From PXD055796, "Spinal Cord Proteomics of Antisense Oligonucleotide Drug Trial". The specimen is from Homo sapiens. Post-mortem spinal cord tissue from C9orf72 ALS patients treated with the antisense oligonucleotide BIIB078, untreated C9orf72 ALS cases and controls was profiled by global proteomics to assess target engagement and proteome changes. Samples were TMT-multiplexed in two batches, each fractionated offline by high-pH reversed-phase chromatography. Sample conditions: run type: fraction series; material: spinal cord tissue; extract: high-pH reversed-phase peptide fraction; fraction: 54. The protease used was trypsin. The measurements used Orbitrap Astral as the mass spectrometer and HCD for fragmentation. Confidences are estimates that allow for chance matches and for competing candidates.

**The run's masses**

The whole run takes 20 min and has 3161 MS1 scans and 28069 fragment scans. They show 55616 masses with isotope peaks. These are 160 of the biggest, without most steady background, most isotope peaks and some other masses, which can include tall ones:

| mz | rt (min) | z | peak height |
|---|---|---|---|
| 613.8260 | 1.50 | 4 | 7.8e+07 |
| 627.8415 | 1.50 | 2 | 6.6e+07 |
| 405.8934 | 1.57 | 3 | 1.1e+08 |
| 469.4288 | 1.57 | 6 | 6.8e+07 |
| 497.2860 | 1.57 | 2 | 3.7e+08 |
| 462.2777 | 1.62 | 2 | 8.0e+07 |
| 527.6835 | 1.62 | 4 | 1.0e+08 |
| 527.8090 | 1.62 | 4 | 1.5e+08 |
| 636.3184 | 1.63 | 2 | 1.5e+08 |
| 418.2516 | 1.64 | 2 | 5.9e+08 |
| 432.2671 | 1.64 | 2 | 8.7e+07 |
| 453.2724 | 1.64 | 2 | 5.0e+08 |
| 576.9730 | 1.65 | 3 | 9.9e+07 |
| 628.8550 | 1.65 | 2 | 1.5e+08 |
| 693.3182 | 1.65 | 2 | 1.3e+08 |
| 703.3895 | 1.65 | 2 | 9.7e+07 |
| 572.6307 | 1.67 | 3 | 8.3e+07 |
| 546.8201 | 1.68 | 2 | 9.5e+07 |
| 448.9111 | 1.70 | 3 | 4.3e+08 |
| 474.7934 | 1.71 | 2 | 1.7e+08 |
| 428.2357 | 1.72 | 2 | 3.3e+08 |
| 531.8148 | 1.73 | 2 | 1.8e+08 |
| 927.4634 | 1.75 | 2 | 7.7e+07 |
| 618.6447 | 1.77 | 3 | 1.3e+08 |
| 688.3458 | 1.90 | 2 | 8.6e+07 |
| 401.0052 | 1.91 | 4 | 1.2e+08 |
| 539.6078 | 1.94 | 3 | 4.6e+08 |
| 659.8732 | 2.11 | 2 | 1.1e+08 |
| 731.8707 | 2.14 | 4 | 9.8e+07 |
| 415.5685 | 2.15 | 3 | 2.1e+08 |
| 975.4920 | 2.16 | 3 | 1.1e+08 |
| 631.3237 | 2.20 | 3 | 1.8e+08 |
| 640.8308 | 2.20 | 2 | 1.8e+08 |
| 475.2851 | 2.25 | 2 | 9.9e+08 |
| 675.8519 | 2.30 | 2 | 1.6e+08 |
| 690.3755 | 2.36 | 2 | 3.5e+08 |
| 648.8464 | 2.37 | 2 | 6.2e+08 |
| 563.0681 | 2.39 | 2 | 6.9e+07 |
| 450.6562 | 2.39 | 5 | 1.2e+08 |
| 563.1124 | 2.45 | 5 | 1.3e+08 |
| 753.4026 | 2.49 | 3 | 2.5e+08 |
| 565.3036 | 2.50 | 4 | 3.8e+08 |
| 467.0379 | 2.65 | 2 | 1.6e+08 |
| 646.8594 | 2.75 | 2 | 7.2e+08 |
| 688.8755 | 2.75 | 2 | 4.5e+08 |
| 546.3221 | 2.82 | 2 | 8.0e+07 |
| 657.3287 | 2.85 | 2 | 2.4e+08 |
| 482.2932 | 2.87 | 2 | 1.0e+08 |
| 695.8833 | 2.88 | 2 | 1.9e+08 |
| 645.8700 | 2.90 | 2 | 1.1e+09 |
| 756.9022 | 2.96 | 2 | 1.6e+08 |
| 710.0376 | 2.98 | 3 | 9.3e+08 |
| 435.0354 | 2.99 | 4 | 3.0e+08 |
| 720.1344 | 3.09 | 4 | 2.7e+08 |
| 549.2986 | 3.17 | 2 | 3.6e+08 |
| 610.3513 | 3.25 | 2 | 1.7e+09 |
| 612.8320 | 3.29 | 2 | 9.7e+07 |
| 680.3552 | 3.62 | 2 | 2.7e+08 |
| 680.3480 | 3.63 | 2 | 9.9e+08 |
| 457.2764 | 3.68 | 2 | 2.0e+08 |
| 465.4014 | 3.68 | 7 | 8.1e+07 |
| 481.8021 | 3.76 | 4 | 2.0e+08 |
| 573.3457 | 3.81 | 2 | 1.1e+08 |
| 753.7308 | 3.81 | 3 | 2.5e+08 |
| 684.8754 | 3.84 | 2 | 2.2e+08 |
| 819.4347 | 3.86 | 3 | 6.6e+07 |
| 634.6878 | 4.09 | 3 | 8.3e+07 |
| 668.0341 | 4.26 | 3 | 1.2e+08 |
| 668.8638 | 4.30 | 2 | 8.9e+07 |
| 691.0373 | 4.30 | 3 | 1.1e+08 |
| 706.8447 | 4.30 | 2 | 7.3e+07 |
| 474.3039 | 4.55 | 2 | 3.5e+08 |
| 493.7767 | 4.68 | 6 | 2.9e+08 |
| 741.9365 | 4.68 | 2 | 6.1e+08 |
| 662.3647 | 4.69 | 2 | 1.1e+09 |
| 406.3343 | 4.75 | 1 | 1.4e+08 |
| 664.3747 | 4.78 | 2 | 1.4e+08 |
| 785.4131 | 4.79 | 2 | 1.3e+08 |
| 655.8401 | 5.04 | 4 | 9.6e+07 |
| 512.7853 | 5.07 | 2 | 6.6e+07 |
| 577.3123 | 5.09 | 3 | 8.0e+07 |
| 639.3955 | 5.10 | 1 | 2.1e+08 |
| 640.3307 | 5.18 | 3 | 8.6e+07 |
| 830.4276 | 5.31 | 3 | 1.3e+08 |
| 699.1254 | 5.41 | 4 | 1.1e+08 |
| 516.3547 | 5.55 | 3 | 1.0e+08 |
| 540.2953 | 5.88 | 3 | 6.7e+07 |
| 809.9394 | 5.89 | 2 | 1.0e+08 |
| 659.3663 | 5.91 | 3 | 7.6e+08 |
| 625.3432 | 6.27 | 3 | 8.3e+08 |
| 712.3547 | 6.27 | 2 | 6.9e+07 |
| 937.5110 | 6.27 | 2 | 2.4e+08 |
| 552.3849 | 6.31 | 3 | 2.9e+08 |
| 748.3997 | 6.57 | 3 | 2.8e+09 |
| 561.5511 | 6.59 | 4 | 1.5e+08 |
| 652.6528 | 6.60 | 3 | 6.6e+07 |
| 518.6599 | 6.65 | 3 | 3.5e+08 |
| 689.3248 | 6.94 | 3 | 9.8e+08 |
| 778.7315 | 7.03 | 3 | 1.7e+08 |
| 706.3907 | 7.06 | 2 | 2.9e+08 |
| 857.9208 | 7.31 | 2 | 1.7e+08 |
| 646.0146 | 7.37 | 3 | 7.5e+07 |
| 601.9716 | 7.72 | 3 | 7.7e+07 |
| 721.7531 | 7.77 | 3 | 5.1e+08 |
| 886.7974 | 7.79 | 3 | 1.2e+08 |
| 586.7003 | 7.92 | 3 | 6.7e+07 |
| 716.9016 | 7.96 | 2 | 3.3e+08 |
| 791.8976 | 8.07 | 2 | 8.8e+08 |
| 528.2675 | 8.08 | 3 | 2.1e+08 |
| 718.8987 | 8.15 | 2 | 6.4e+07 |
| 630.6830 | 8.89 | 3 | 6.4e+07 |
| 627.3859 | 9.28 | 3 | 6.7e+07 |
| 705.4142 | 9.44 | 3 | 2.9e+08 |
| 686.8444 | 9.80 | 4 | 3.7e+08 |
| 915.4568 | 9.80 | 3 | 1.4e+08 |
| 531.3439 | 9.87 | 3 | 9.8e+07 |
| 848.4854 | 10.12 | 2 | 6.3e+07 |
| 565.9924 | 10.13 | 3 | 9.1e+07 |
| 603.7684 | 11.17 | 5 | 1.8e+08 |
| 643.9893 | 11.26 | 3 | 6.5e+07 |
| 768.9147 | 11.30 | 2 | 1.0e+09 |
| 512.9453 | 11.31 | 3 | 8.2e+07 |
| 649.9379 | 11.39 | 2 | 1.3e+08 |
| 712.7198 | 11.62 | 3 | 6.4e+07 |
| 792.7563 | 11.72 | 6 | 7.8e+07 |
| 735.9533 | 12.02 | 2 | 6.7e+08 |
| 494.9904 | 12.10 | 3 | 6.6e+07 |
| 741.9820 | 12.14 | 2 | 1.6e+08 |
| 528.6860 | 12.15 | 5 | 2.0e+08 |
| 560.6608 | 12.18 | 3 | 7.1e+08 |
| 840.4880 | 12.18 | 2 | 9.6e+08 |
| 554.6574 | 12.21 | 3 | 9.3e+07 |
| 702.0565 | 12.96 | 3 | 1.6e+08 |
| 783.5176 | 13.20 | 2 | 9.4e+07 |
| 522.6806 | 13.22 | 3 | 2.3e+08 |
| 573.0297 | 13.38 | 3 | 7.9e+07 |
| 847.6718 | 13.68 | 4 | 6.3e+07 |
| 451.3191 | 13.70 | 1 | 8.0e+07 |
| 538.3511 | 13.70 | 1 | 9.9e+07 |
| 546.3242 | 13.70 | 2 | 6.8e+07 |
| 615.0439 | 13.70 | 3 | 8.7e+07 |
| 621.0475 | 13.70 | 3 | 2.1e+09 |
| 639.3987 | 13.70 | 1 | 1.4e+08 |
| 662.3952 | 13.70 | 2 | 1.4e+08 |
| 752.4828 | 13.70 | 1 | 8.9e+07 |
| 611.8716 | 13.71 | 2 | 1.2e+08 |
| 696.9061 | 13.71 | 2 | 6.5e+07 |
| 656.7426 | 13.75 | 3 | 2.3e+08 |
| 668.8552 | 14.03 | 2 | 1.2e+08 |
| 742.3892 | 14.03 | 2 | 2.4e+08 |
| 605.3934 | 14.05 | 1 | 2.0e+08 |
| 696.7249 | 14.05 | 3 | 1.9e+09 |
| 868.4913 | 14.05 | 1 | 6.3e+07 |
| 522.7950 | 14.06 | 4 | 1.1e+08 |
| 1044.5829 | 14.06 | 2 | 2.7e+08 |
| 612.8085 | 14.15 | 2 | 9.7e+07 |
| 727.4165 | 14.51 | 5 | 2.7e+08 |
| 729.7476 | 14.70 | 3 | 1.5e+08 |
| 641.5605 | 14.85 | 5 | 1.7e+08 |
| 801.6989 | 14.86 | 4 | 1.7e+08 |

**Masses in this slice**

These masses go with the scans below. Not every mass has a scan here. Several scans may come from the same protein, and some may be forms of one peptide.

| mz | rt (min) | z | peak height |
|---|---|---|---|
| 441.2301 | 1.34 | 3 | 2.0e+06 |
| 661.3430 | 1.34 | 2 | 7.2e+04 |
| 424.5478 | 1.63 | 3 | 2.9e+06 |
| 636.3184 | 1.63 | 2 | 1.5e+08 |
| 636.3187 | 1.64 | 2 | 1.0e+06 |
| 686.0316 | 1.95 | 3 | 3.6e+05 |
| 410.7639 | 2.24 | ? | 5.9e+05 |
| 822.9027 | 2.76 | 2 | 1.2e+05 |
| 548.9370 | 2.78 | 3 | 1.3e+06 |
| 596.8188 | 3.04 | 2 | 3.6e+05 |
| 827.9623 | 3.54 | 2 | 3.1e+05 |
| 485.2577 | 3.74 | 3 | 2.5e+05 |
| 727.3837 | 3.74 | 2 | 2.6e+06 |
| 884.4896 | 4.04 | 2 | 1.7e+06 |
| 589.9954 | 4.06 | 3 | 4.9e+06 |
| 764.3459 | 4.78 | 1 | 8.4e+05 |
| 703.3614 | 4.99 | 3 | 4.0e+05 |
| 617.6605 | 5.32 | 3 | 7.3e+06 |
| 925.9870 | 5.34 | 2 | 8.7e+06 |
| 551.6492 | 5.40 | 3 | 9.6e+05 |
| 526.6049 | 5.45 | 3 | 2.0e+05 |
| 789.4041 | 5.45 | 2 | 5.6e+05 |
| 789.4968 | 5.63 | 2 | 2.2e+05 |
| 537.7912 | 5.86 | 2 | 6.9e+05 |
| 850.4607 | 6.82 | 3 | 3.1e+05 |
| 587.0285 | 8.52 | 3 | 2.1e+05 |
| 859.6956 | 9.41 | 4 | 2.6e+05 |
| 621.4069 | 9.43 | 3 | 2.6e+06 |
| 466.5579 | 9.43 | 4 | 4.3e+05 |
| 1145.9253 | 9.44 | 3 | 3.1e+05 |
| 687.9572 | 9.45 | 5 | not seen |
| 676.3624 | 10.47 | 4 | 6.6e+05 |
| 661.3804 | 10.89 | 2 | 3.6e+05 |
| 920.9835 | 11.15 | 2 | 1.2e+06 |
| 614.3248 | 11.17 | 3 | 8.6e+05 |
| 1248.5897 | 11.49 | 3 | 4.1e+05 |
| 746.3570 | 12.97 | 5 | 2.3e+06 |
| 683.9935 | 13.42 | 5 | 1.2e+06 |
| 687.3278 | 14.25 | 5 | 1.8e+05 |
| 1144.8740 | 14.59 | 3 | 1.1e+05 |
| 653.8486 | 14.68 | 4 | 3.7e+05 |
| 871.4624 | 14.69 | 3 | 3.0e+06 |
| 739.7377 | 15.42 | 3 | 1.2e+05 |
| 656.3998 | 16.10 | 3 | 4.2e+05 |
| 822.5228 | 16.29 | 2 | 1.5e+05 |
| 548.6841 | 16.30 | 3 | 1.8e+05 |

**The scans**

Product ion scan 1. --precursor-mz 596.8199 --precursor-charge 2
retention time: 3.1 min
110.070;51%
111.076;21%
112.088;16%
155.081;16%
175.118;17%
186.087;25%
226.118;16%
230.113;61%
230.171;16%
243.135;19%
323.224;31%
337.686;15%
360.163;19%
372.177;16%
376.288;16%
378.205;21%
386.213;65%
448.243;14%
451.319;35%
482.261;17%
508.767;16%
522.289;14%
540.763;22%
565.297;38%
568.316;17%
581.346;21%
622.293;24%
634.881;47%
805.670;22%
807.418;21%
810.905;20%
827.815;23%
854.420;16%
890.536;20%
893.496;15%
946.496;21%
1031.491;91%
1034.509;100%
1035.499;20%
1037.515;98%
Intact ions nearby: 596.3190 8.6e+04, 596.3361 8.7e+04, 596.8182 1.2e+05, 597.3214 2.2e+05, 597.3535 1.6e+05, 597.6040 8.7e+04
Interpretation: [TMTpro]-MELERPGG [40%]
From: Fibrinogen alpha chain (FGA, P02671), if the peptide is right
Marked peaks: 112.088 -> immonium R-17, 230.113 -> y3, 372.177 -> internal ELE, 386.213 -> y4, 482.261 -> b5^2, 565.297 -> b2, 807.418 -> b4, 946.496 -> b5-17

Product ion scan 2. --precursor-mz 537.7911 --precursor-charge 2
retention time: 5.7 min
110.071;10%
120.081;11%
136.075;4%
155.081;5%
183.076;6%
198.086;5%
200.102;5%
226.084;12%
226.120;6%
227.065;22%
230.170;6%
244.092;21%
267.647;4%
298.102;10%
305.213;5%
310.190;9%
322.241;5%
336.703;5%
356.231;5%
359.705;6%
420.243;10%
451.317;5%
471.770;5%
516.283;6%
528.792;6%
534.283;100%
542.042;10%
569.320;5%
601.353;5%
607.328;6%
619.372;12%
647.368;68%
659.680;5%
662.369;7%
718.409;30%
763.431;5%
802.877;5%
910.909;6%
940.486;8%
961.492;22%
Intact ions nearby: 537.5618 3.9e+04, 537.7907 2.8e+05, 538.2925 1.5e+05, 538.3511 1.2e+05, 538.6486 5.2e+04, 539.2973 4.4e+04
Interpretation: unknown

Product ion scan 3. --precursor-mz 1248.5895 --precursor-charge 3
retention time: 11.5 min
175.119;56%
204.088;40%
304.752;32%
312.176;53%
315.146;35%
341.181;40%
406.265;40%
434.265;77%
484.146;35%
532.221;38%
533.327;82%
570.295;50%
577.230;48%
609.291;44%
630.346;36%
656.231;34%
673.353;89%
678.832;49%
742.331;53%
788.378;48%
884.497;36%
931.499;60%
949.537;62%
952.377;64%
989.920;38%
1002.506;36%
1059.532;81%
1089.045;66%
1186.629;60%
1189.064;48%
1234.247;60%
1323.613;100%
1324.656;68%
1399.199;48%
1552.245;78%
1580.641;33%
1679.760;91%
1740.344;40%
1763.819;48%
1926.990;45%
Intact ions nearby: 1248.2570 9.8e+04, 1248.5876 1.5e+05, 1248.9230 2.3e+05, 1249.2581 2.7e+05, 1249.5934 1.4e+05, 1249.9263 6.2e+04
Interpretation: [TMTpro]-EVVTSEDGSDC[Carbamidomethyl]PEAM[Oxidation]DLGTLSGIGTLDGFRHR selected as M+2 [45%]; else [TMTpro]-EVVTSEDGSDC[Carbamidomethyl]P[Oxidation]EAMDLGTLSGIGTLDGFRHR selected as M+2 [10%]
From: Fibrinogen alpha chain (FGA, P02671), if the peptide is right
Marked peaks for the leading candidate: 175.119 -> y1, 312.176 -> y2, 406.265 -> a1, 434.265 -> b1, 533.327 -> b2, 931.499 -> b6-18, 1323.613 -> b10

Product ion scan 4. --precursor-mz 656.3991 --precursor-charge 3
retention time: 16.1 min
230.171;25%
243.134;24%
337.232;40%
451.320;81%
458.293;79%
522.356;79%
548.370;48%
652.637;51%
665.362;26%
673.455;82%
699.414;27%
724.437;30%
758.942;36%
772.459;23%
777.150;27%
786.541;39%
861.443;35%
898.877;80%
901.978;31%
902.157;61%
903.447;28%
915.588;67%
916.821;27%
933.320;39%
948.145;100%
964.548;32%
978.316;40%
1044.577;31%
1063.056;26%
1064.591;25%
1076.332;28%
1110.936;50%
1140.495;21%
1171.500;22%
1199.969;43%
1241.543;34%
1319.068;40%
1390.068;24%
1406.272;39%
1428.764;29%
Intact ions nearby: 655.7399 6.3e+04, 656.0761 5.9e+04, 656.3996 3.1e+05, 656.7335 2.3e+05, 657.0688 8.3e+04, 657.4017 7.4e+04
Interpretation: [TMTpro]-LLAALEVASAAMAK[TMTpro] [90%]
From: Serine/threonine-protein kinase ULK3 (ULK3, Q6PHR2)
Marked peaks: 451.320 -> y1, 522.356 -> y2, 673.455 -> b4, 724.437 -> y4, 786.541 -> b5, 915.588 -> b6

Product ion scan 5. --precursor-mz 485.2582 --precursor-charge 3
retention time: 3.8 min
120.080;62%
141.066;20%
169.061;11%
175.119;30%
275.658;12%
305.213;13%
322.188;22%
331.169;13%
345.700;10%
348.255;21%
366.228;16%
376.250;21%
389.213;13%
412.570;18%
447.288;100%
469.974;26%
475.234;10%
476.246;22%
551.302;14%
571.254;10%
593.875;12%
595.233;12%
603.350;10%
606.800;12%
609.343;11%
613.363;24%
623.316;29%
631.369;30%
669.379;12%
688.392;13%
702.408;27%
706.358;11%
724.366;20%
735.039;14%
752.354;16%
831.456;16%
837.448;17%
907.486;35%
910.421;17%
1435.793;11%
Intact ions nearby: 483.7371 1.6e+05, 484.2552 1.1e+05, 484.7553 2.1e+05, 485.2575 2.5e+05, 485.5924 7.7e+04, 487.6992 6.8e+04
Interpretation: [TMTpro]-AAPSAEFSVDR [99%]
From: Spondin-1 (SPON1, Q9HCB6)
Marked peaks: 120.080 -> immonium F, 175.119 -> y1, 305.213 -> whole tag, 348.255 -> a1, 376.250 -> b1, 389.213 -> y3, 447.288 -> b2, 476.246 -> y4, 613.363 -> b4-18, 623.316 -> y5, 631.369 -> b4, 702.408 -> b5, 752.354 -> y6, 831.456 -> b6, 910.421 -> y8

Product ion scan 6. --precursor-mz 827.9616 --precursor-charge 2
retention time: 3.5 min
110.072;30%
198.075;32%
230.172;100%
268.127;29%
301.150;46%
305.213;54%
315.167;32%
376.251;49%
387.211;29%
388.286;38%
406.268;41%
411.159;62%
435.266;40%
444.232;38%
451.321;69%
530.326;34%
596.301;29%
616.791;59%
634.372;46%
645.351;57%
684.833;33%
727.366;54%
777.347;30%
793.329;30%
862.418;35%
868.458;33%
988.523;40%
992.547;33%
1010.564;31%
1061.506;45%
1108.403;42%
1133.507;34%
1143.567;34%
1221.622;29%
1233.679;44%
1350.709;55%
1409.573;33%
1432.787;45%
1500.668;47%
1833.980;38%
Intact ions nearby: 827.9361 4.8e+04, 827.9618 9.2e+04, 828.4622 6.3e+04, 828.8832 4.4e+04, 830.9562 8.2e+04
Interpretation: [TMTpro]-AGPDLTESEK[TMTpro] [99%]
From: Isoform 3 of Sorbin and SH3 domain-containing protein 1 (SORBS1, Q9BX66-3) (or a close relative)
Marked peaks: 305.213 -> whole tag, 376.251 -> b1, 451.321 -> y1, 530.326 -> b3, 645.351 -> b4, 988.523 -> b7, 992.547 -> y6-18, 1010.564 -> y6

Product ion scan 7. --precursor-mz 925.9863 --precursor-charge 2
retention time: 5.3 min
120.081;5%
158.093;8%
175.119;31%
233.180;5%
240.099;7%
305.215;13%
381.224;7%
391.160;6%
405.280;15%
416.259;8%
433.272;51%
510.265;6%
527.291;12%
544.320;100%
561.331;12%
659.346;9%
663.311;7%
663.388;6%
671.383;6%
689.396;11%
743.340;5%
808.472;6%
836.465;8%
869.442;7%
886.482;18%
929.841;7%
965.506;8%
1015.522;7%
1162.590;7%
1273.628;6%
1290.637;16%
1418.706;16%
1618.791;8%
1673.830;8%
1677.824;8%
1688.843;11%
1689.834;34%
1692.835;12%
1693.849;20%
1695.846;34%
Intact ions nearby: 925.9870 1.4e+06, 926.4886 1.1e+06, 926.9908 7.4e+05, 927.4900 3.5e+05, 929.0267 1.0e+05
Interpretation: [TMTpro]-QQQFENLDQQLR [99%]
From: Sorting nexin-2 (SNX2, O60749)
Marked peaks: 120.081 -> immonium F, 158.093 -> y1-17, 175.119 -> y1, 305.215 -> whole tag, 391.160 -> internal FEN, 405.280 -> a1, 416.259 -> y3, 433.272 -> b1, 527.291 -> y4-17, 544.320 -> y4, 561.331 -> b2, 659.346 -> y5, 671.383 -> b3-18, 689.396 -> b3, 836.465 -> b4, 869.442 -> y7-17, 886.482 -> y7, 965.506 -> b5, 1015.522 -> y8, 1162.590 -> y9, 1273.628 -> y10-17, 1290.637 -> y10, 1418.706 -> y11

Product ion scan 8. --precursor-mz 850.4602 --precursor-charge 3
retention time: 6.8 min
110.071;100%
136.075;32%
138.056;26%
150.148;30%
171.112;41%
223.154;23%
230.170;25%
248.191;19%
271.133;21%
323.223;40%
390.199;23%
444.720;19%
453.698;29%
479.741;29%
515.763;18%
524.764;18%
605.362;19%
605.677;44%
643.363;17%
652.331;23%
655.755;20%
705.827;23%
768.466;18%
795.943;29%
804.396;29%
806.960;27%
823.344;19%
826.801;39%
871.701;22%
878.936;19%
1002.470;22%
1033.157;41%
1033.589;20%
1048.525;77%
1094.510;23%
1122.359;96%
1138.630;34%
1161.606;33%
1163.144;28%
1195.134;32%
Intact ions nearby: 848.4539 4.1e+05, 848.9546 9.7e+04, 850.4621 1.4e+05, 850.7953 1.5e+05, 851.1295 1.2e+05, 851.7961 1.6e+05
Interpretation: [TMTpro]-QEEQSAAIHISETLEQK[TMTpro] [50%]
From: Band 4.1-like protein 3 (EPB41L3, Q9Y2J2), if the peptide is right
Marked peaks: 110.071 -> immonium H, 1033.589 -> y6-18, 1048.525 -> b7, 1138.630 -> y7, 1161.606 -> b8

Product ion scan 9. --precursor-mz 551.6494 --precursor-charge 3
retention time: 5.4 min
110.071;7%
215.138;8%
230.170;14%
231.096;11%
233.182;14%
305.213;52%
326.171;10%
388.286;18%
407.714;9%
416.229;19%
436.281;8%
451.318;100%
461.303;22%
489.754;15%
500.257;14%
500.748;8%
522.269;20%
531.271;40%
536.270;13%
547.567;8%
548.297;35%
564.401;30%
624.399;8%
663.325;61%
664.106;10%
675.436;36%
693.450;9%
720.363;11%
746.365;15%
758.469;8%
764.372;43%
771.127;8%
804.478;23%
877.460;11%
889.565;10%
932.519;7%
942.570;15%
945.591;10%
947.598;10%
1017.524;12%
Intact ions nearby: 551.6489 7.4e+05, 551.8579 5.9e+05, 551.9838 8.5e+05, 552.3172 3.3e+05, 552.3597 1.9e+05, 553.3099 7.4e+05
Interpretation: [TMTpro]-ENDTLT[Dehydrated]EIK[TMTpro] [55%]; else [TMTpro]-ENDTLTE[Dehydrated]IK[TMTpro] [35%]
From: Tropomodulin-2 (TMOD2, Q9NZR1)
Marked peaks for the leading candidate: 215.138 -> internal TL, 305.213 -> whole tag, 326.171 -> internal LT[Dehydrated]E, 436.281 -> y5-18^2, 451.318 -> y1, 531.271 -> b2-17, 548.297 -> b2, 564.401 -> y2, 663.325 -> b3, 675.436 -> y3-18, 693.450 -> y3, 746.365 -> b4-18, 758.469 -> y4-18, 764.372 -> b4, 877.460 -> b5, 889.565 -> y5

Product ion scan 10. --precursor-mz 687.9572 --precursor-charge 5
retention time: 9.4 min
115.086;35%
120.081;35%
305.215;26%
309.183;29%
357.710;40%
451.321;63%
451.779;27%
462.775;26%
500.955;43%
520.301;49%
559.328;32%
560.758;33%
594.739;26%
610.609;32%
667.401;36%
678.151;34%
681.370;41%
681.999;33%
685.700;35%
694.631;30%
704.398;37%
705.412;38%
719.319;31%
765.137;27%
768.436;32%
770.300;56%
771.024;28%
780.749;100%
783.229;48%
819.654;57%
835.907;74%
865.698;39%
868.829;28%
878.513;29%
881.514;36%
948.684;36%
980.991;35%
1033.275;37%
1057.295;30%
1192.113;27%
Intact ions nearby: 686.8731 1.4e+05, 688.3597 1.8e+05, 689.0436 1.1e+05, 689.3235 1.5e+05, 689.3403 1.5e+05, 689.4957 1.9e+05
Interpretation: [TMTpro]-SQPPPLPPPPPPAQETQEPSPILDSEETR [50%]
From: Drebrin (DBN1, Q16643), if the peptide is right
Marked peaks: 305.215 -> whole tag, 520.301 -> b2

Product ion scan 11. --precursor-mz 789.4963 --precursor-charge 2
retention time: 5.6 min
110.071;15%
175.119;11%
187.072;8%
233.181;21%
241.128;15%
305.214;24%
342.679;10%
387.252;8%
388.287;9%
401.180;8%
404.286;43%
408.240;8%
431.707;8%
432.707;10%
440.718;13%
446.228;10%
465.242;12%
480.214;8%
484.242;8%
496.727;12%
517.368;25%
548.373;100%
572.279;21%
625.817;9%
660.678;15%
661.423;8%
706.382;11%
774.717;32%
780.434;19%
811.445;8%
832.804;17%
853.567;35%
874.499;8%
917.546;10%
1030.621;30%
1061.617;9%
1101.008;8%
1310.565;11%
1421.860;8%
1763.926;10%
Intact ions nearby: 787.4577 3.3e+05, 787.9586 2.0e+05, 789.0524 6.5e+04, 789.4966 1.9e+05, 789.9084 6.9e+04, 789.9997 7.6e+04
Interpretation: [TMTpro]-VISGQQLPK[TMTpro] [98%]
From: 1-phosphatidylinositol 4,5-bisphosphate phosphodiesterase delta-1 (PLCD1, P51178) (or a close relative)
Marked peaks: 305.214 -> whole tag, 401.180 -> internal SGQQ, 404.286 -> b1, 517.368 -> b2, 548.373 -> y2, 661.423 -> b4, 917.546 -> b6, 1030.621 -> b7, 1061.617 -> y7

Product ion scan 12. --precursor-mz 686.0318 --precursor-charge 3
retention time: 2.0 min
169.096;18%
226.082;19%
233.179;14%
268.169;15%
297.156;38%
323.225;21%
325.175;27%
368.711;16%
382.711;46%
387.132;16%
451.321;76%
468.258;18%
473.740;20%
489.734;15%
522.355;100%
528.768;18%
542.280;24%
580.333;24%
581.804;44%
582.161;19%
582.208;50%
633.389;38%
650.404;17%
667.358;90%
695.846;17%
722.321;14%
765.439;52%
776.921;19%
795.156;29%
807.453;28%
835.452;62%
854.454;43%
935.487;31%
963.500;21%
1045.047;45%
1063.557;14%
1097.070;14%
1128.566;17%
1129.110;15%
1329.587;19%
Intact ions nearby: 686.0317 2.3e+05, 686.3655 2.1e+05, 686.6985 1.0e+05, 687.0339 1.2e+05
Interpretation: [TMTpro]-STSSPAQQAENEAK[TMTpro] [99%]
From: NSFL1 cofactor p47 (NSFL1C, Q9UNZ2)
Marked peaks: 297.156 -> internal PAQ, 451.321 -> y1, 522.355 -> y2, 580.333 -> b3, 633.389 -> y3-18, 667.358 -> b4, 765.439 -> y4, 807.453 -> a6, 835.452 -> b6, 963.500 -> b7

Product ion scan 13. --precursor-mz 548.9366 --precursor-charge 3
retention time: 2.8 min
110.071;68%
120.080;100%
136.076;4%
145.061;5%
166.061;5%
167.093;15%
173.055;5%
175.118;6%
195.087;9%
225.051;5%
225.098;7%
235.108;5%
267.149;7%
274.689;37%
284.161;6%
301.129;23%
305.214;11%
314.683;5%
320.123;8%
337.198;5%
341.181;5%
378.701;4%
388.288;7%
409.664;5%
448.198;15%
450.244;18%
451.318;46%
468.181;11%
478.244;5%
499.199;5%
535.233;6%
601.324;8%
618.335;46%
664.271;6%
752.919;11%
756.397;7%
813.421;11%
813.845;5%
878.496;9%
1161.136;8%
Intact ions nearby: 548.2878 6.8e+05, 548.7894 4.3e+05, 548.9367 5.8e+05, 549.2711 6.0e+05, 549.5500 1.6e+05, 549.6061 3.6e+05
Interpretation: GDFFYHSENPK[TMTpro] [99%]
From: Transmembrane protein 43 (TMEM43, Q9BTV4)
Marked peaks: 110.071 -> immonium H, 120.080 -> immonium F, 136.076 -> immonium Y, 145.061 -> a2, 173.055 -> b2, 225.098 -> internal HS, 274.689 -> y2^2, 301.129 -> internal YH, 305.214 -> whole tag, 320.123 -> b3, 448.198 -> internal FYH, 451.318 -> y1, 468.181 -> internal HSEN

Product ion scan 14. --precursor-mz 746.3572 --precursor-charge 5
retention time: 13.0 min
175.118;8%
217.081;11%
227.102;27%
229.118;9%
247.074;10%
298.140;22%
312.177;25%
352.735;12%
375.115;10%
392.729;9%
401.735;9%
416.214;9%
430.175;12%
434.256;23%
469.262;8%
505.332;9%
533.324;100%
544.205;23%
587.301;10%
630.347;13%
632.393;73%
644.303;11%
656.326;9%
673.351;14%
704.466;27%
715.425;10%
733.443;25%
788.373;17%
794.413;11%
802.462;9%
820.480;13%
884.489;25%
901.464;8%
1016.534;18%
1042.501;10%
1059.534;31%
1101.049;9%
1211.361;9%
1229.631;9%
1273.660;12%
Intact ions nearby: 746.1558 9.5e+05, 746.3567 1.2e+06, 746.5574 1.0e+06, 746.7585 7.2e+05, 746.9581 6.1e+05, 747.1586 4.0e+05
Interpretation: [TMTpro]-EVVTSEDGSDC[Carbamidomethyl]PEAMDLGTLSGIGTLDGFRHR selected as M+2 [60%]
From: Fibrinogen alpha chain (FGA, P02671), if the peptide is right
Marked peaks: 175.118 -> y1, 217.081 -> internal SE, 227.102 -> internal PE, 229.118 -> internal DL, 247.074 -> internal MD, 298.140 -> internal PEA, 312.177 -> y2, 375.115 -> internal DGSD, 434.256 -> b1, 505.332 -> a2, 533.324 -> b2, 544.205 -> internal PEAMD, 632.393 -> b3, 715.425 -> b4-18, 733.443 -> b4, 802.462 -> b5-18

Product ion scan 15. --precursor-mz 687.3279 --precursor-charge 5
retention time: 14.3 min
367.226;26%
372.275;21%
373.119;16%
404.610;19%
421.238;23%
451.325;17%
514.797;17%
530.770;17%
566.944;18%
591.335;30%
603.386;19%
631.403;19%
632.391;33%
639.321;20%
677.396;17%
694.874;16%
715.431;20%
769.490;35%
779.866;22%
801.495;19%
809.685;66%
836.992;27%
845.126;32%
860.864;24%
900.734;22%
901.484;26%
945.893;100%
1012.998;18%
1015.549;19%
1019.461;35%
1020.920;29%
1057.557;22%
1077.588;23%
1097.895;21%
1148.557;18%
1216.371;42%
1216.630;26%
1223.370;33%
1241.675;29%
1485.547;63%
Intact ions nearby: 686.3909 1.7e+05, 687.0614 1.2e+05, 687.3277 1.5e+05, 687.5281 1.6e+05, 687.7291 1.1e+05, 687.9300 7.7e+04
Interpretation: [TMTpro]-EVVTSEDGSDC[Carbamidomethyl]PEAMDLGTLSGIGTLDGFR [60%]
From: Fibrinogen alpha chain (FGA, P02671), if the peptide is right
Marked peaks: 632.391 -> b3, 694.874 -> y14-18^2, 715.431 -> b4-18

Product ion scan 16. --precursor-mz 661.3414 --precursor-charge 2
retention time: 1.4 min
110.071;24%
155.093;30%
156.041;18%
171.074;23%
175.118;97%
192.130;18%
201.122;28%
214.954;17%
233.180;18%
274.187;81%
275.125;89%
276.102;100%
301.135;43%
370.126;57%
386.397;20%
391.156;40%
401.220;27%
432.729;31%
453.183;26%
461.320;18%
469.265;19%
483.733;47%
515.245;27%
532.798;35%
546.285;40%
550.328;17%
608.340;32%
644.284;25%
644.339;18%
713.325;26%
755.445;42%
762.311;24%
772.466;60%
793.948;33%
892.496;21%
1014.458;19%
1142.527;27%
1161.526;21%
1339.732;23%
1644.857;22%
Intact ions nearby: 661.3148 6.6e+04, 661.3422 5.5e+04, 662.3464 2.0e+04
Interpretation: [TMTpro]-RVPDHHPC[Carbamidomethyl] [98%]
From: T-complex protein 1 subunit beta (CCT2, P78371)
Marked peaks: 110.071 -> immonium H, 276.102 -> y2, 461.320 -> b1, 755.445 -> b4-17, 762.311 -> y6, 772.466 -> b4, 892.496 -> b5-17

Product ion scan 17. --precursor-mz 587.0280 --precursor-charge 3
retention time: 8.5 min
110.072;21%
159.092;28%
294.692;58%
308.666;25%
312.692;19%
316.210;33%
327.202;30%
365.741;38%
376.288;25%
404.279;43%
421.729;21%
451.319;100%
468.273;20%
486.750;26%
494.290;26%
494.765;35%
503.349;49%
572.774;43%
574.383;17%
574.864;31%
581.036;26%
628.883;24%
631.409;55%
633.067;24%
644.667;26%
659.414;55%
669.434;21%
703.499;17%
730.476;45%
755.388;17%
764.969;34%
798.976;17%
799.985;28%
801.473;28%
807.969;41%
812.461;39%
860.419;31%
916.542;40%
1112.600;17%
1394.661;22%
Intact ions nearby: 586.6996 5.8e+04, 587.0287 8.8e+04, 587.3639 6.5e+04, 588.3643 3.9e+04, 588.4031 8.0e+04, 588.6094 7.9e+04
Interpretation: [TMTpro]-ALGSLPSGLAHK[TMTpro] [90%]
From: Zinc finger protein 648 (ZNF648, Q5T619)
Marked peaks: 110.072 -> immonium H, 294.692 -> y2^2, 451.319 -> y1, 581.036 -> precursor-18^3, 659.414 -> y3, 916.542 -> y6

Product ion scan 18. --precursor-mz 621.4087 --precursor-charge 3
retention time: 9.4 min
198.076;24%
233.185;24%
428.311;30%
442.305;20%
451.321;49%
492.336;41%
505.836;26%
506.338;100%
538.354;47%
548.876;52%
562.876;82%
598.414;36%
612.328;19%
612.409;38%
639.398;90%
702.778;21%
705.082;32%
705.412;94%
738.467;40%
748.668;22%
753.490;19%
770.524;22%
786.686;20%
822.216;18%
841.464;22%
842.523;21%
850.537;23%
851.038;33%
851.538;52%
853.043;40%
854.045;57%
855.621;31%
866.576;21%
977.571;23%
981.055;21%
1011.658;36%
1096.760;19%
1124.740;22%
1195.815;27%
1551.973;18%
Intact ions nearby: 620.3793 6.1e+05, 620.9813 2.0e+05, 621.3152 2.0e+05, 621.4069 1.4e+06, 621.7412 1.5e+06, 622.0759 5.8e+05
Interpretation: [TMTpro]-RPLVLQLVTSK[TMTpro] [99%]
From: Dynamin-3 (DNM3, Q9UQ16)
Marked peaks: 442.305 -> b5^2, 451.321 -> y1, 506.338 -> b6^2, 538.354 -> y2, 562.876 -> b7^2, 612.409 -> b8^2, 639.398 -> y3, 738.467 -> y4, 753.490 -> b4-17, 770.524 -> b4, 851.538 -> y5, 866.576 -> b5-17, 1011.658 -> b6, 1124.740 -> b7

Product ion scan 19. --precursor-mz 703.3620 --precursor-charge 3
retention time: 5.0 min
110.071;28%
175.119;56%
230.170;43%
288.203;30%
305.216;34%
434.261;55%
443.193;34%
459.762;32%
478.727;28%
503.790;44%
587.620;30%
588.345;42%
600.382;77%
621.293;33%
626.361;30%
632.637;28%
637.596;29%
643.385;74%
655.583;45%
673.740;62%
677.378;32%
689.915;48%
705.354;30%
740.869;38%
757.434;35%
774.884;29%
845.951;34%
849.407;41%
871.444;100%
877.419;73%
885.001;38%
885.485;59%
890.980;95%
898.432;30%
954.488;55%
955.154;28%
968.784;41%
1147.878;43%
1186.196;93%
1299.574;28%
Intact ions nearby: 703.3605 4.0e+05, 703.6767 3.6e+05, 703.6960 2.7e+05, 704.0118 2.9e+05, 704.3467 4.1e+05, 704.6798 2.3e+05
Interpretation: [TMTpro]-EWNDSTSVQNPTR[Deamidated]LR [90%]
From: Deoxynucleoside triphosphate triphosphohydrolase SAMHD1 (SAMHD1, Q9Y3Z3)
Marked peaks: 175.119 -> y1, 288.203 -> y2, 305.216 -> whole tag, 434.261 -> b1, 626.361 -> y5-17, 643.385 -> y5, 757.434 -> y6, 849.407 -> b4, 885.485 -> y7

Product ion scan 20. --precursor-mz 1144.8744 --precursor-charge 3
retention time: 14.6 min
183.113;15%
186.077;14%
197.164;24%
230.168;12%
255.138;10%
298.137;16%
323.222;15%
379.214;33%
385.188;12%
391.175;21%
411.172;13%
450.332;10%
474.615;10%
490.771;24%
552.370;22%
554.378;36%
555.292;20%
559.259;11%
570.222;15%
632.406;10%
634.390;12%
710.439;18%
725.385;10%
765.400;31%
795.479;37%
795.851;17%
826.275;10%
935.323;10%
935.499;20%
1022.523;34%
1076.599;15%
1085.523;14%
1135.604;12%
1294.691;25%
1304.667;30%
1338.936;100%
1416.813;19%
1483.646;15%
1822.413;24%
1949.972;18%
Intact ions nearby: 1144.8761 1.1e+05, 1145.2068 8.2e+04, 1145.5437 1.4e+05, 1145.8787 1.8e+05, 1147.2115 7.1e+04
Interpretation: [TMTpro]-EVVTSEDGSDC[Carbamidomethyl]PEAMDLGTLSGIGTLDGFR [60%]
From: Fibrinogen alpha chain (FGA, P02671), if the peptide is right
Marked peaks: 379.214 -> y3, 632.406 -> b3, 765.400 -> y7, 935.499 -> y9, 1022.523 -> y10, 1135.604 -> y11, 1483.646 -> b11, 1949.972 -> y19

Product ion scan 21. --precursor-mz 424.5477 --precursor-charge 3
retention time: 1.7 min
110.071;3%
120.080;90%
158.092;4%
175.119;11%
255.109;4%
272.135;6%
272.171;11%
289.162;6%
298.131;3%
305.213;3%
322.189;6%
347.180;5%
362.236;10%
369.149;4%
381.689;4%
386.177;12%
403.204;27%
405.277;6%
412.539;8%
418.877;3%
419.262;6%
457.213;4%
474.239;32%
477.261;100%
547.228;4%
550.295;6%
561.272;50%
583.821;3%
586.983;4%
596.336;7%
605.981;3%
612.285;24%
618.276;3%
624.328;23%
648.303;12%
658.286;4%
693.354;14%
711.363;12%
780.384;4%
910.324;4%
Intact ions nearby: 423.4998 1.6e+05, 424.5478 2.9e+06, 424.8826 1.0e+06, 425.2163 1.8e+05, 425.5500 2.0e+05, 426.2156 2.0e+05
Interpretation: [TMTpro]-GDFSSANNR [99%]
From: Fibrinogen alpha chain (FGA, P02671)
Marked peaks: 120.080 -> immonium F, 158.092 -> y1-17, 175.119 -> y1, 272.135 -> y2-17, 289.162 -> y2, 305.213 -> whole tag, 362.236 -> b1, 386.177 -> y3-17, 403.204 -> y3, 418.877 -> precursor-17^3, 457.213 -> y4-17, 474.239 -> y4, 477.261 -> b2, 561.272 -> y5, 596.336 -> a3, 624.328 -> b3, 648.303 -> y6, 693.354 -> b4-18, 711.363 -> b4, 780.384 -> b5-18

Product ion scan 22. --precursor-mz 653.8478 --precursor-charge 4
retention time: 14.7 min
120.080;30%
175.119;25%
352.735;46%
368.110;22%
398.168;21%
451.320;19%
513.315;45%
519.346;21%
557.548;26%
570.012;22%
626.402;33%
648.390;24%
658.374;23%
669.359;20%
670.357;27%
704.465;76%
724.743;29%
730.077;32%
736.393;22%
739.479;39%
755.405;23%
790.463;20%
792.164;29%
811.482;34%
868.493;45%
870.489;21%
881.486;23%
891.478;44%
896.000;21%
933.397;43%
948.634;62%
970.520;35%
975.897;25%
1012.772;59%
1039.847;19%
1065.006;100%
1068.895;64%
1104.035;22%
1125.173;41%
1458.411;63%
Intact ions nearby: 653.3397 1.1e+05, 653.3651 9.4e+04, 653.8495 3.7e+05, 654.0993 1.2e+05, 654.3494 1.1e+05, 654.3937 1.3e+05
Interpretation: [TMTpro]-TLENELDELDPDNALLPAGLR [90%]
From: Tropomodulin-1 (TMOD1, P28289)
Marked peaks: 175.119 -> y1, 513.315 -> y5, 519.346 -> b2, 626.402 -> y6, 648.390 -> b3, 739.479 -> y7, 891.478 -> b5

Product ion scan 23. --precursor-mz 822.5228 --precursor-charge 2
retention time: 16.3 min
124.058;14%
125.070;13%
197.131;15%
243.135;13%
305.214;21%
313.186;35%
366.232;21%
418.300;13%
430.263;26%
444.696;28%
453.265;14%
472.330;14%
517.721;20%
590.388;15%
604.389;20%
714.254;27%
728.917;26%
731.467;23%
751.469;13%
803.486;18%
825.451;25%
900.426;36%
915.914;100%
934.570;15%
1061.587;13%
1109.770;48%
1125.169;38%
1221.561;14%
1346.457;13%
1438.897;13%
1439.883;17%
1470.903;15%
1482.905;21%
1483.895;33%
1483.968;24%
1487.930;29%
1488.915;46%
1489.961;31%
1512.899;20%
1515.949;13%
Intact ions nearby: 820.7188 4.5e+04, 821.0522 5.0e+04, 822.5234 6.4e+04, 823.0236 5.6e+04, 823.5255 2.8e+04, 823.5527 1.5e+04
Interpretation: [TMTpro]-LEALQVLTLLAR [90%]
From: HEAT repeat-containing protein 6 (HEATR6, Q6AI08)
Marked peaks: 305.214 -> whole tag, 418.300 -> b1, 472.330 -> y4, 590.388 -> a3, 731.467 -> b4

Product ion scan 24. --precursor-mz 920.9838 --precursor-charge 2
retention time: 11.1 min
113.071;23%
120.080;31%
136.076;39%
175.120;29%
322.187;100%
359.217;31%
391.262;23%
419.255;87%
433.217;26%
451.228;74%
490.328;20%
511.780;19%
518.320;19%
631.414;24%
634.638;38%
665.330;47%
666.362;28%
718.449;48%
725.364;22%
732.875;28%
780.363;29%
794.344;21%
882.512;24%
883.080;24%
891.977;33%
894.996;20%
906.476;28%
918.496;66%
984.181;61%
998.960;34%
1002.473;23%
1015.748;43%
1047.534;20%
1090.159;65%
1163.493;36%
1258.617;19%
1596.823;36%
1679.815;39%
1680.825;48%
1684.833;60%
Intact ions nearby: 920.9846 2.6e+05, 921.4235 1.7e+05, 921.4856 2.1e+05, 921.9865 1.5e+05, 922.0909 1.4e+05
Interpretation: [TMTpro]-NVISLTEDVDEFR [99%]
From: Integrin beta-4 (ITGB4, P16144)
Marked peaks: 120.080 -> immonium F, 175.120 -> y1, 322.187 -> y2, 391.262 -> a1, 419.255 -> b1, 433.217 -> y3-18, 451.228 -> y3, 490.328 -> a2, 518.320 -> b2, 631.414 -> b3, 665.330 -> y5, 718.449 -> b4, 780.363 -> y6

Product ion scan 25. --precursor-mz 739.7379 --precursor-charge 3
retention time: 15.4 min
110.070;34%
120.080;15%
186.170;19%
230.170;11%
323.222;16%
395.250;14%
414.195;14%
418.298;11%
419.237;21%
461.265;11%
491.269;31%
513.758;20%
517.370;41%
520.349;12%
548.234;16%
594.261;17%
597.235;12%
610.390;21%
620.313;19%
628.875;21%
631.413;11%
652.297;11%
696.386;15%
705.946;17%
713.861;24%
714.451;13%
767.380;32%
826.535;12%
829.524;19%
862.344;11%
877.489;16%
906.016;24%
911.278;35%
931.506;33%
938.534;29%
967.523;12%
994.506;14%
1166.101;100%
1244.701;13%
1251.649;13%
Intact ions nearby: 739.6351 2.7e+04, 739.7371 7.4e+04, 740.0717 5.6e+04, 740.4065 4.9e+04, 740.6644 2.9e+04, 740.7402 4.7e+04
Interpretation: [TMTpro]-LVNTFSGVTNLFSNPFR [99%]
From: 85/88 kDa calcium-independent phospholipase A2 (PLA2G6, O60733)
Marked peaks: 120.080 -> immonium F, 418.298 -> b1, 419.237 -> y3, 517.370 -> b2, 620.313 -> y5, 631.413 -> b3, 714.451 -> b4-18, 767.380 -> y6, 994.506 -> y8, 1251.649 -> y11

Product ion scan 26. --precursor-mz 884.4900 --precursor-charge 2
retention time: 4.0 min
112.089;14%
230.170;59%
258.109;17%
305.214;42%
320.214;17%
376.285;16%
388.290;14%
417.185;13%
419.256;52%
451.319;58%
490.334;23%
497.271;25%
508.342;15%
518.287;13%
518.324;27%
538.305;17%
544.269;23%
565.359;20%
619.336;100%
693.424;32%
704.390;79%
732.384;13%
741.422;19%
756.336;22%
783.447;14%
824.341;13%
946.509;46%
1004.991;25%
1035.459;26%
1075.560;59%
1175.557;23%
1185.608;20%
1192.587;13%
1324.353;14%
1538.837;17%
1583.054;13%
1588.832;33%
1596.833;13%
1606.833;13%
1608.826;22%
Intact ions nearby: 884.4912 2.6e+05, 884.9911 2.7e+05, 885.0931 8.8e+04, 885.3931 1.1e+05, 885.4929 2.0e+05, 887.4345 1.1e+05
Interpretation: [TMTpro]-NVADLEEQNK[TMTpro] [99%]
From: Microtubule cross-linking factor 3 (MTCL3, Q5TF21)
Marked peaks: 305.214 -> whole tag, 419.256 -> b1, 451.319 -> y1, 490.334 -> a2, 518.324 -> b2, 565.359 -> y2, 693.424 -> y3, 704.390 -> b4, 946.509 -> b6, 1075.560 -> b7, 1185.608 -> b8-18

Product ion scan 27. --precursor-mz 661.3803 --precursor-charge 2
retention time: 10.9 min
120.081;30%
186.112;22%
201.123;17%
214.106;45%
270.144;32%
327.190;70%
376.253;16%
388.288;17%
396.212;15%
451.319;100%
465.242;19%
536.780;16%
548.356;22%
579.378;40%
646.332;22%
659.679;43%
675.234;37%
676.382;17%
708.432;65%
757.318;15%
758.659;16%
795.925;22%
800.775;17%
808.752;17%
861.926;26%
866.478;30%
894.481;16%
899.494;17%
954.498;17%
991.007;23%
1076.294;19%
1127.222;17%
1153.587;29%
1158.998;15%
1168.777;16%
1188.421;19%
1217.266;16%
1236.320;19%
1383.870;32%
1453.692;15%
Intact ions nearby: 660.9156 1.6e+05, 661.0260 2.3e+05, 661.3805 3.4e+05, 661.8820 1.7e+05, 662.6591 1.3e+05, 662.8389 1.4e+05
Interpretation: unassigned

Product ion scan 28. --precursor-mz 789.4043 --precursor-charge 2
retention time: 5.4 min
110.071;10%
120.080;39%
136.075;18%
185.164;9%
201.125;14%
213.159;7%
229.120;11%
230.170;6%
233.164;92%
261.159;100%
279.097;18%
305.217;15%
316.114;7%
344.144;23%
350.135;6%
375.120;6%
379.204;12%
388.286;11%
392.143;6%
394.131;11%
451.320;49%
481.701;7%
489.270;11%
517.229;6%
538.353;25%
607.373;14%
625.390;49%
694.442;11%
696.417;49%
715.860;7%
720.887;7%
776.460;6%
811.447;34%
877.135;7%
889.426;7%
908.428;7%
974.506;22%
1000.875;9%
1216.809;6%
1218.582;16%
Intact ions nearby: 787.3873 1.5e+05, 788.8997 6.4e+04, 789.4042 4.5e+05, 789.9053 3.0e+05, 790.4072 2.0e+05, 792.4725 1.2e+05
Interpretation: FLVEDYDASSK[TMTpro] [99%]
From: 1-phosphatidylinositol 4,5-bisphosphate phosphodiesterase delta-1 (PLCD1, P51178)
Marked peaks: 120.080 -> immonium F, 136.075 -> immonium Y, 185.164 -> internal LV-28, 201.125 -> internal VE-28, 213.159 -> internal LV, 229.120 -> internal VE, 233.164 -> a2, 261.159 -> b2, 279.097 -> internal DY, 344.144 -> internal VED, 350.135 -> internal YDA, 451.320 -> y1, 489.270 -> b4, 538.353 -> y2, 607.373 -> y3-18, 625.390 -> y3, 696.417 -> y4, 715.860 -> y10^2, 811.447 -> y5, 974.506 -> y6, 1218.582 -> y8

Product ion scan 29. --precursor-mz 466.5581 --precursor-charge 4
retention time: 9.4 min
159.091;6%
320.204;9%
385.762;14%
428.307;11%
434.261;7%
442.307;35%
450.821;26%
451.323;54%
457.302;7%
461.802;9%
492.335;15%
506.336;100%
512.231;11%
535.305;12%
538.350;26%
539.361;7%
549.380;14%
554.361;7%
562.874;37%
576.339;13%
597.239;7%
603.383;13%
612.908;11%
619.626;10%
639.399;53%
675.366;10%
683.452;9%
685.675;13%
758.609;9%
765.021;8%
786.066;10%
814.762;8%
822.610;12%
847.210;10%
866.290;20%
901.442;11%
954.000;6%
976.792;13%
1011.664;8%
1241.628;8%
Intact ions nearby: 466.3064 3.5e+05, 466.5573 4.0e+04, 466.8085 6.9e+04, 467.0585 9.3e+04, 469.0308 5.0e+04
Interpretation: [TMTpro]-RPLVLQLVTSK[TMTpro] selected as M+1 [99%]
From: Dynamin-3 (DNM3, Q9UQ16)
Marked peaks: 320.204 -> y3^2, 385.762 -> b4^2, 442.307 -> b5^2, 451.323 -> y1, 461.802 -> precursor-18^4, 506.336 -> b6^2, 538.350 -> y2, 554.361 -> b7-17^2, 562.874 -> b7^2, 639.399 -> y3, 1011.664 -> b6

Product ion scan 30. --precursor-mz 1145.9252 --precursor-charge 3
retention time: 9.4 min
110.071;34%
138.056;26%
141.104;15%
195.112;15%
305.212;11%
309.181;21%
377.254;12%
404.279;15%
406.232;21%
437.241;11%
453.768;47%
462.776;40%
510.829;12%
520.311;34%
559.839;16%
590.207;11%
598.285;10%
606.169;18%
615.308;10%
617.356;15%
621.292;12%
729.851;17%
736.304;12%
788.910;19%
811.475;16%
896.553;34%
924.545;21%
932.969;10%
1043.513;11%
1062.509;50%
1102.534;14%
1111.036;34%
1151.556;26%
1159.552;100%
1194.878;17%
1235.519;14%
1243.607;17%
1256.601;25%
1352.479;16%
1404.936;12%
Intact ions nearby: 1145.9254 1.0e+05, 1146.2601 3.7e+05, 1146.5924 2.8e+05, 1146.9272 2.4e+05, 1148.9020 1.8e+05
Interpretation: [TMTpro]-SQPPPLPPPPPPAQETQEPSPILDSEETR [90%]
From: Drebrin (DBN1, Q16643)
Marked peaks: 195.112 -> internal PP, 305.212 -> whole tag, 520.311 -> b2, 617.356 -> b3, 621.292 -> y5, 736.304 -> y6, 811.475 -> b5, 896.553 -> a6, 924.545 -> b6, 1062.509 -> y19^2, 1102.534 -> y20-17^2, 1111.036 -> y20^2, 1159.552 -> y21^2, 1243.607 -> y11, 1256.601 -> y23^2

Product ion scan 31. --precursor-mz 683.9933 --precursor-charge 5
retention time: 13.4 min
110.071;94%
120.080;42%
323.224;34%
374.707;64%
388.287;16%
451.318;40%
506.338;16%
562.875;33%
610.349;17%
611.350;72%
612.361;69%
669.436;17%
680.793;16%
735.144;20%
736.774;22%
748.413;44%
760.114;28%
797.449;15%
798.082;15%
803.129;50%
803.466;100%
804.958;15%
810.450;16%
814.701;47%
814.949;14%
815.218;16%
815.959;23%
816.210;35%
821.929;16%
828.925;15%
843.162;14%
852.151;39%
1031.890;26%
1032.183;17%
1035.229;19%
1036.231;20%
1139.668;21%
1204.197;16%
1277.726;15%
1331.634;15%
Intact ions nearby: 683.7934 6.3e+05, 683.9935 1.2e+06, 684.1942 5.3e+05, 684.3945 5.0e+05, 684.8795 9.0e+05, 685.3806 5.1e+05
Interpretation: [TMTpro]-RPLVLQLVTSK[TMTpro]AEYAEFLHC[Carbamidomethyl]K[TMTpro] selected as M+1 [60%]
From: Dynamin-3 (DNM3, Q9UQ16), if the peptide is right
Marked peaks: 110.071 -> immonium H, 120.080 -> immonium F, 374.707 -> y3^2, 451.318 -> y1, 506.338 -> b6^2, 562.875 -> b7^2, 611.350 -> y2, 748.413 -> y3, 803.129 -> b16^3, 803.466 -> b16^3 iso1, 852.151 -> b17^3, 1204.197 -> b16^2, 1277.726 -> b17^2

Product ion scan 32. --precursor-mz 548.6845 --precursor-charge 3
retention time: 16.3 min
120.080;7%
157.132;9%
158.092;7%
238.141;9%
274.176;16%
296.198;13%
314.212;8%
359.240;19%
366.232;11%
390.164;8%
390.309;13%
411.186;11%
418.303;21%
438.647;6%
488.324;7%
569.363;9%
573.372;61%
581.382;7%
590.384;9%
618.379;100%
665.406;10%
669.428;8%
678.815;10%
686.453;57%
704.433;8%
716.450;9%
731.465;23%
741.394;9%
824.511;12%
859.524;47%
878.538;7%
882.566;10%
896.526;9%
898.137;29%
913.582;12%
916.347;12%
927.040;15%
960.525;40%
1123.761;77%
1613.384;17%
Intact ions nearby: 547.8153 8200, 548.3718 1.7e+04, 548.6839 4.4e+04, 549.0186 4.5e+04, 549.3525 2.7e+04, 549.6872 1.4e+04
Interpretation: [TMTpro]-LEALQVLTLLAR [99%]
From: HEAT repeat-containing protein 6 (HEATR6, Q6AI08)
Marked peaks: 158.092 -> y1-17, 359.240 -> y3, 390.309 -> a1, 418.303 -> b1, 573.372 -> y5, 590.384 -> a3, 618.379 -> b3, 669.428 -> y6-17, 686.453 -> y6, 731.465 -> b4, 859.524 -> b5, 913.582 -> y8

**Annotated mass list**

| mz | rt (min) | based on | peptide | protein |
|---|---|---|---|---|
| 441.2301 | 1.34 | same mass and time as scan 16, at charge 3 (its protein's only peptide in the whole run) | [TMTpro]-RVPDHHPC[Carbamidomethyl] | CCT2 (rests on one peptide) |
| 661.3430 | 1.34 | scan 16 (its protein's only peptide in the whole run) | [TMTpro]-RVPDHHPC[Carbamidomethyl] | CCT2 (rests on one peptide) |
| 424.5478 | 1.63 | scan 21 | [TMTpro]-GDFSSANNR | FGA |
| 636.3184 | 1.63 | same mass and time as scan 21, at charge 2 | [TMTpro]-GDFSSANNR | FGA |
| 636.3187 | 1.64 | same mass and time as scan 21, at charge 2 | [TMTpro]-GDFSSANNR | FGA |
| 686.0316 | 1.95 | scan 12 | [TMTpro]-STSSPAQQAENEAK[TMTpro] | NSFL1C |
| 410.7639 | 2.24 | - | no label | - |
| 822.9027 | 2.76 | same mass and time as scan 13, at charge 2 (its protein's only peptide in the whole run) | GDFFYHSENPK[TMTpro] | TMEM43 (rests on one peptide) |
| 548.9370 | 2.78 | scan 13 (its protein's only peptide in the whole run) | GDFFYHSENPK[TMTpro] | TMEM43 (rests on one peptide) |
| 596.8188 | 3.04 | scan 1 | [TMTpro]-MELERPGG (only a guess) | FGA, if the peptide is right |
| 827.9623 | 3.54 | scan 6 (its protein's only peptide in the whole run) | [TMTpro]-AGPDLTESEK[TMTpro] | SORBS1 (or a close relative) (rests on one peptide) |
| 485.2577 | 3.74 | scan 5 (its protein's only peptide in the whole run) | [TMTpro]-AAPSAEFSVDR | SPON1 (rests on one peptide) |
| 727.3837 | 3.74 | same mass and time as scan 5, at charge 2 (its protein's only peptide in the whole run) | [TMTpro]-AAPSAEFSVDR | SPON1 (rests on one peptide) |
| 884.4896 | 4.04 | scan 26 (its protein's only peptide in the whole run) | [TMTpro]-NVADLEEQNK[TMTpro] | MTCL3 (rests on one peptide) |
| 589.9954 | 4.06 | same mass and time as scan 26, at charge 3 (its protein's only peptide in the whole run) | [TMTpro]-NVADLEEQNK[TMTpro] | MTCL3 (rests on one peptide) |
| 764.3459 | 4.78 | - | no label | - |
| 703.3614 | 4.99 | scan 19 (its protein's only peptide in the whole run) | [TMTpro]-EWNDSTSVQNPTR[Deamidated]LR | SAMHD1 (rests on one peptide) |
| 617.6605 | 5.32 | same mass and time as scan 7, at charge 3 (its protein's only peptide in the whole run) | [TMTpro]-QQQFENLDQQLR | SNX2 (rests on one peptide) |
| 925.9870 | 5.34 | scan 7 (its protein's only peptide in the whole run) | [TMTpro]-QQQFENLDQQLR | SNX2 (rests on one peptide) |
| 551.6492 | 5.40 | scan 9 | [TMTpro]-ENDTLT[Dehydrated]EIK[TMTpro] (site uncertain) | TMOD2 |
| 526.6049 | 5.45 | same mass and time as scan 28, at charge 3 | FLVEDYDASSK[TMTpro] | PLCD1 |
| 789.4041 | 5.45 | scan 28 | FLVEDYDASSK[TMTpro] | PLCD1 |
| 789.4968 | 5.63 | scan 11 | [TMTpro]-VISGQQLPK[TMTpro] | PLCD1 (or a close relative) |
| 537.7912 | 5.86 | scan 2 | no label | - |
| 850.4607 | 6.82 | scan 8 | [TMTpro]-QEEQSAAIHISETLEQK[TMTpro] (uncertain) | EPB41L3, if the peptide is right |
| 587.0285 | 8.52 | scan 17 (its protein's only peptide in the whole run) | [TMTpro]-ALGSLPSGLAHK[TMTpro] | ZNF648 (rests on one peptide) |
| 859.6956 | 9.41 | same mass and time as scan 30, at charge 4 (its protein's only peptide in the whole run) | [TMTpro]-SQPPPLPPPPPPAQETQEPSPILDSEETR | DBN1 (rests on one peptide) |
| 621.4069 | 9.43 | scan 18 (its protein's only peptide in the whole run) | [TMTpro]-RPLVLQLVTSK[TMTpro] | DNM3 (rests on one peptide) |
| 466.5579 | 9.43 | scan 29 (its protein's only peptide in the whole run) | [TMTpro]-RPLVLQLVTSK[TMTpro] selected as M+1 | DNM3 (rests on one peptide) |
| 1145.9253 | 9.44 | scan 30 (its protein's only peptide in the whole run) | [TMTpro]-SQPPPLPPPPPPAQETQEPSPILDSEETR | DBN1 (rests on one peptide) |
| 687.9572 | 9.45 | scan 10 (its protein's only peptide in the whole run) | [TMTpro]-SQPPPLPPPPPPAQETQEPSPILDSEETR (only a guess) | DBN1, if the peptide is right (rests on one peptide) |
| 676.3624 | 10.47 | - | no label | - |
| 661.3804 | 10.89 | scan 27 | no label | - |
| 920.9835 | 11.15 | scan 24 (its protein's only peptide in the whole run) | [TMTpro]-NVISLTEDVDEFR | ITGB4 (rests on one peptide) |
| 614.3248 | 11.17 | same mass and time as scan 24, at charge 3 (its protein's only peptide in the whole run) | [TMTpro]-NVISLTEDVDEFR | ITGB4 (rests on one peptide) |
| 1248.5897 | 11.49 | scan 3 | [TMTpro]-EVVTSEDGSDC[Carbamidomethyl]PEAM[Oxidation]DLGTLSGIGTLDGFRHR selected as M+2 (only a guess) | FGA, if the peptide is right |
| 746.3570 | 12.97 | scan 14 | [TMTpro]-EVVTSEDGSDC[Carbamidomethyl]PEAMDLGTLSGIGTLDGFRHR selected as M+2 (uncertain) | FGA, if the peptide is right |
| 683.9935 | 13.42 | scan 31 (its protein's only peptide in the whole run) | [TMTpro]-RPLVLQLVTSK[TMTpro]AEYAEFLHC[Carbamidomethyl]K[TMTpro] selected as M+1 (uncertain) | DNM3, if the peptide is right (rests on one peptide) |
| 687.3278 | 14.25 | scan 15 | [TMTpro]-EVVTSEDGSDC[Carbamidomethyl]PEAMDLGTLSGIGTLDGFR (uncertain) | FGA, if the peptide is right |
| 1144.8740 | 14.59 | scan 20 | [TMTpro]-EVVTSEDGSDC[Carbamidomethyl]PEAMDLGTLSGIGTLDGFR (uncertain) | FGA, if the peptide is right |
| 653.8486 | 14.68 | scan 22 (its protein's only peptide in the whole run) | [TMTpro]-TLENELDELDPDNALLPAGLR | TMOD1 (rests on one peptide) |
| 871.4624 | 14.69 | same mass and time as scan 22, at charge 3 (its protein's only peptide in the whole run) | [TMTpro]-TLENELDELDPDNALLPAGLR | TMOD1 (rests on one peptide) |
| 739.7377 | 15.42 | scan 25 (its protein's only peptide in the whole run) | [TMTpro]-LVNTFSGVTNLFSNPFR | PLA2G6 (rests on one peptide) |
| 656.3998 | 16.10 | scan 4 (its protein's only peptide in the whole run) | [TMTpro]-LLAALEVASAAMAK[TMTpro] | ULK3 (rests on one peptide) |
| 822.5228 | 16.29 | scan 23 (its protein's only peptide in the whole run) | [TMTpro]-LEALQVLTLLAR | HEATR6 (rests on one peptide) |
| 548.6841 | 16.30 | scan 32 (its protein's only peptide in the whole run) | [TMTpro]-LEALQVLTLLAR | HEATR6 (rests on one peptide) |

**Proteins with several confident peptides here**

- Scans 11 and 28: 2 peptides of 1-phosphatidylinositol 4,5-bisphosphate phosphodiesterase delta-1 (PLCD1, P51178). These scans cover residues 635-643 and 702-712 of its 756 residues. 1 of the peptides could also come from a close relative.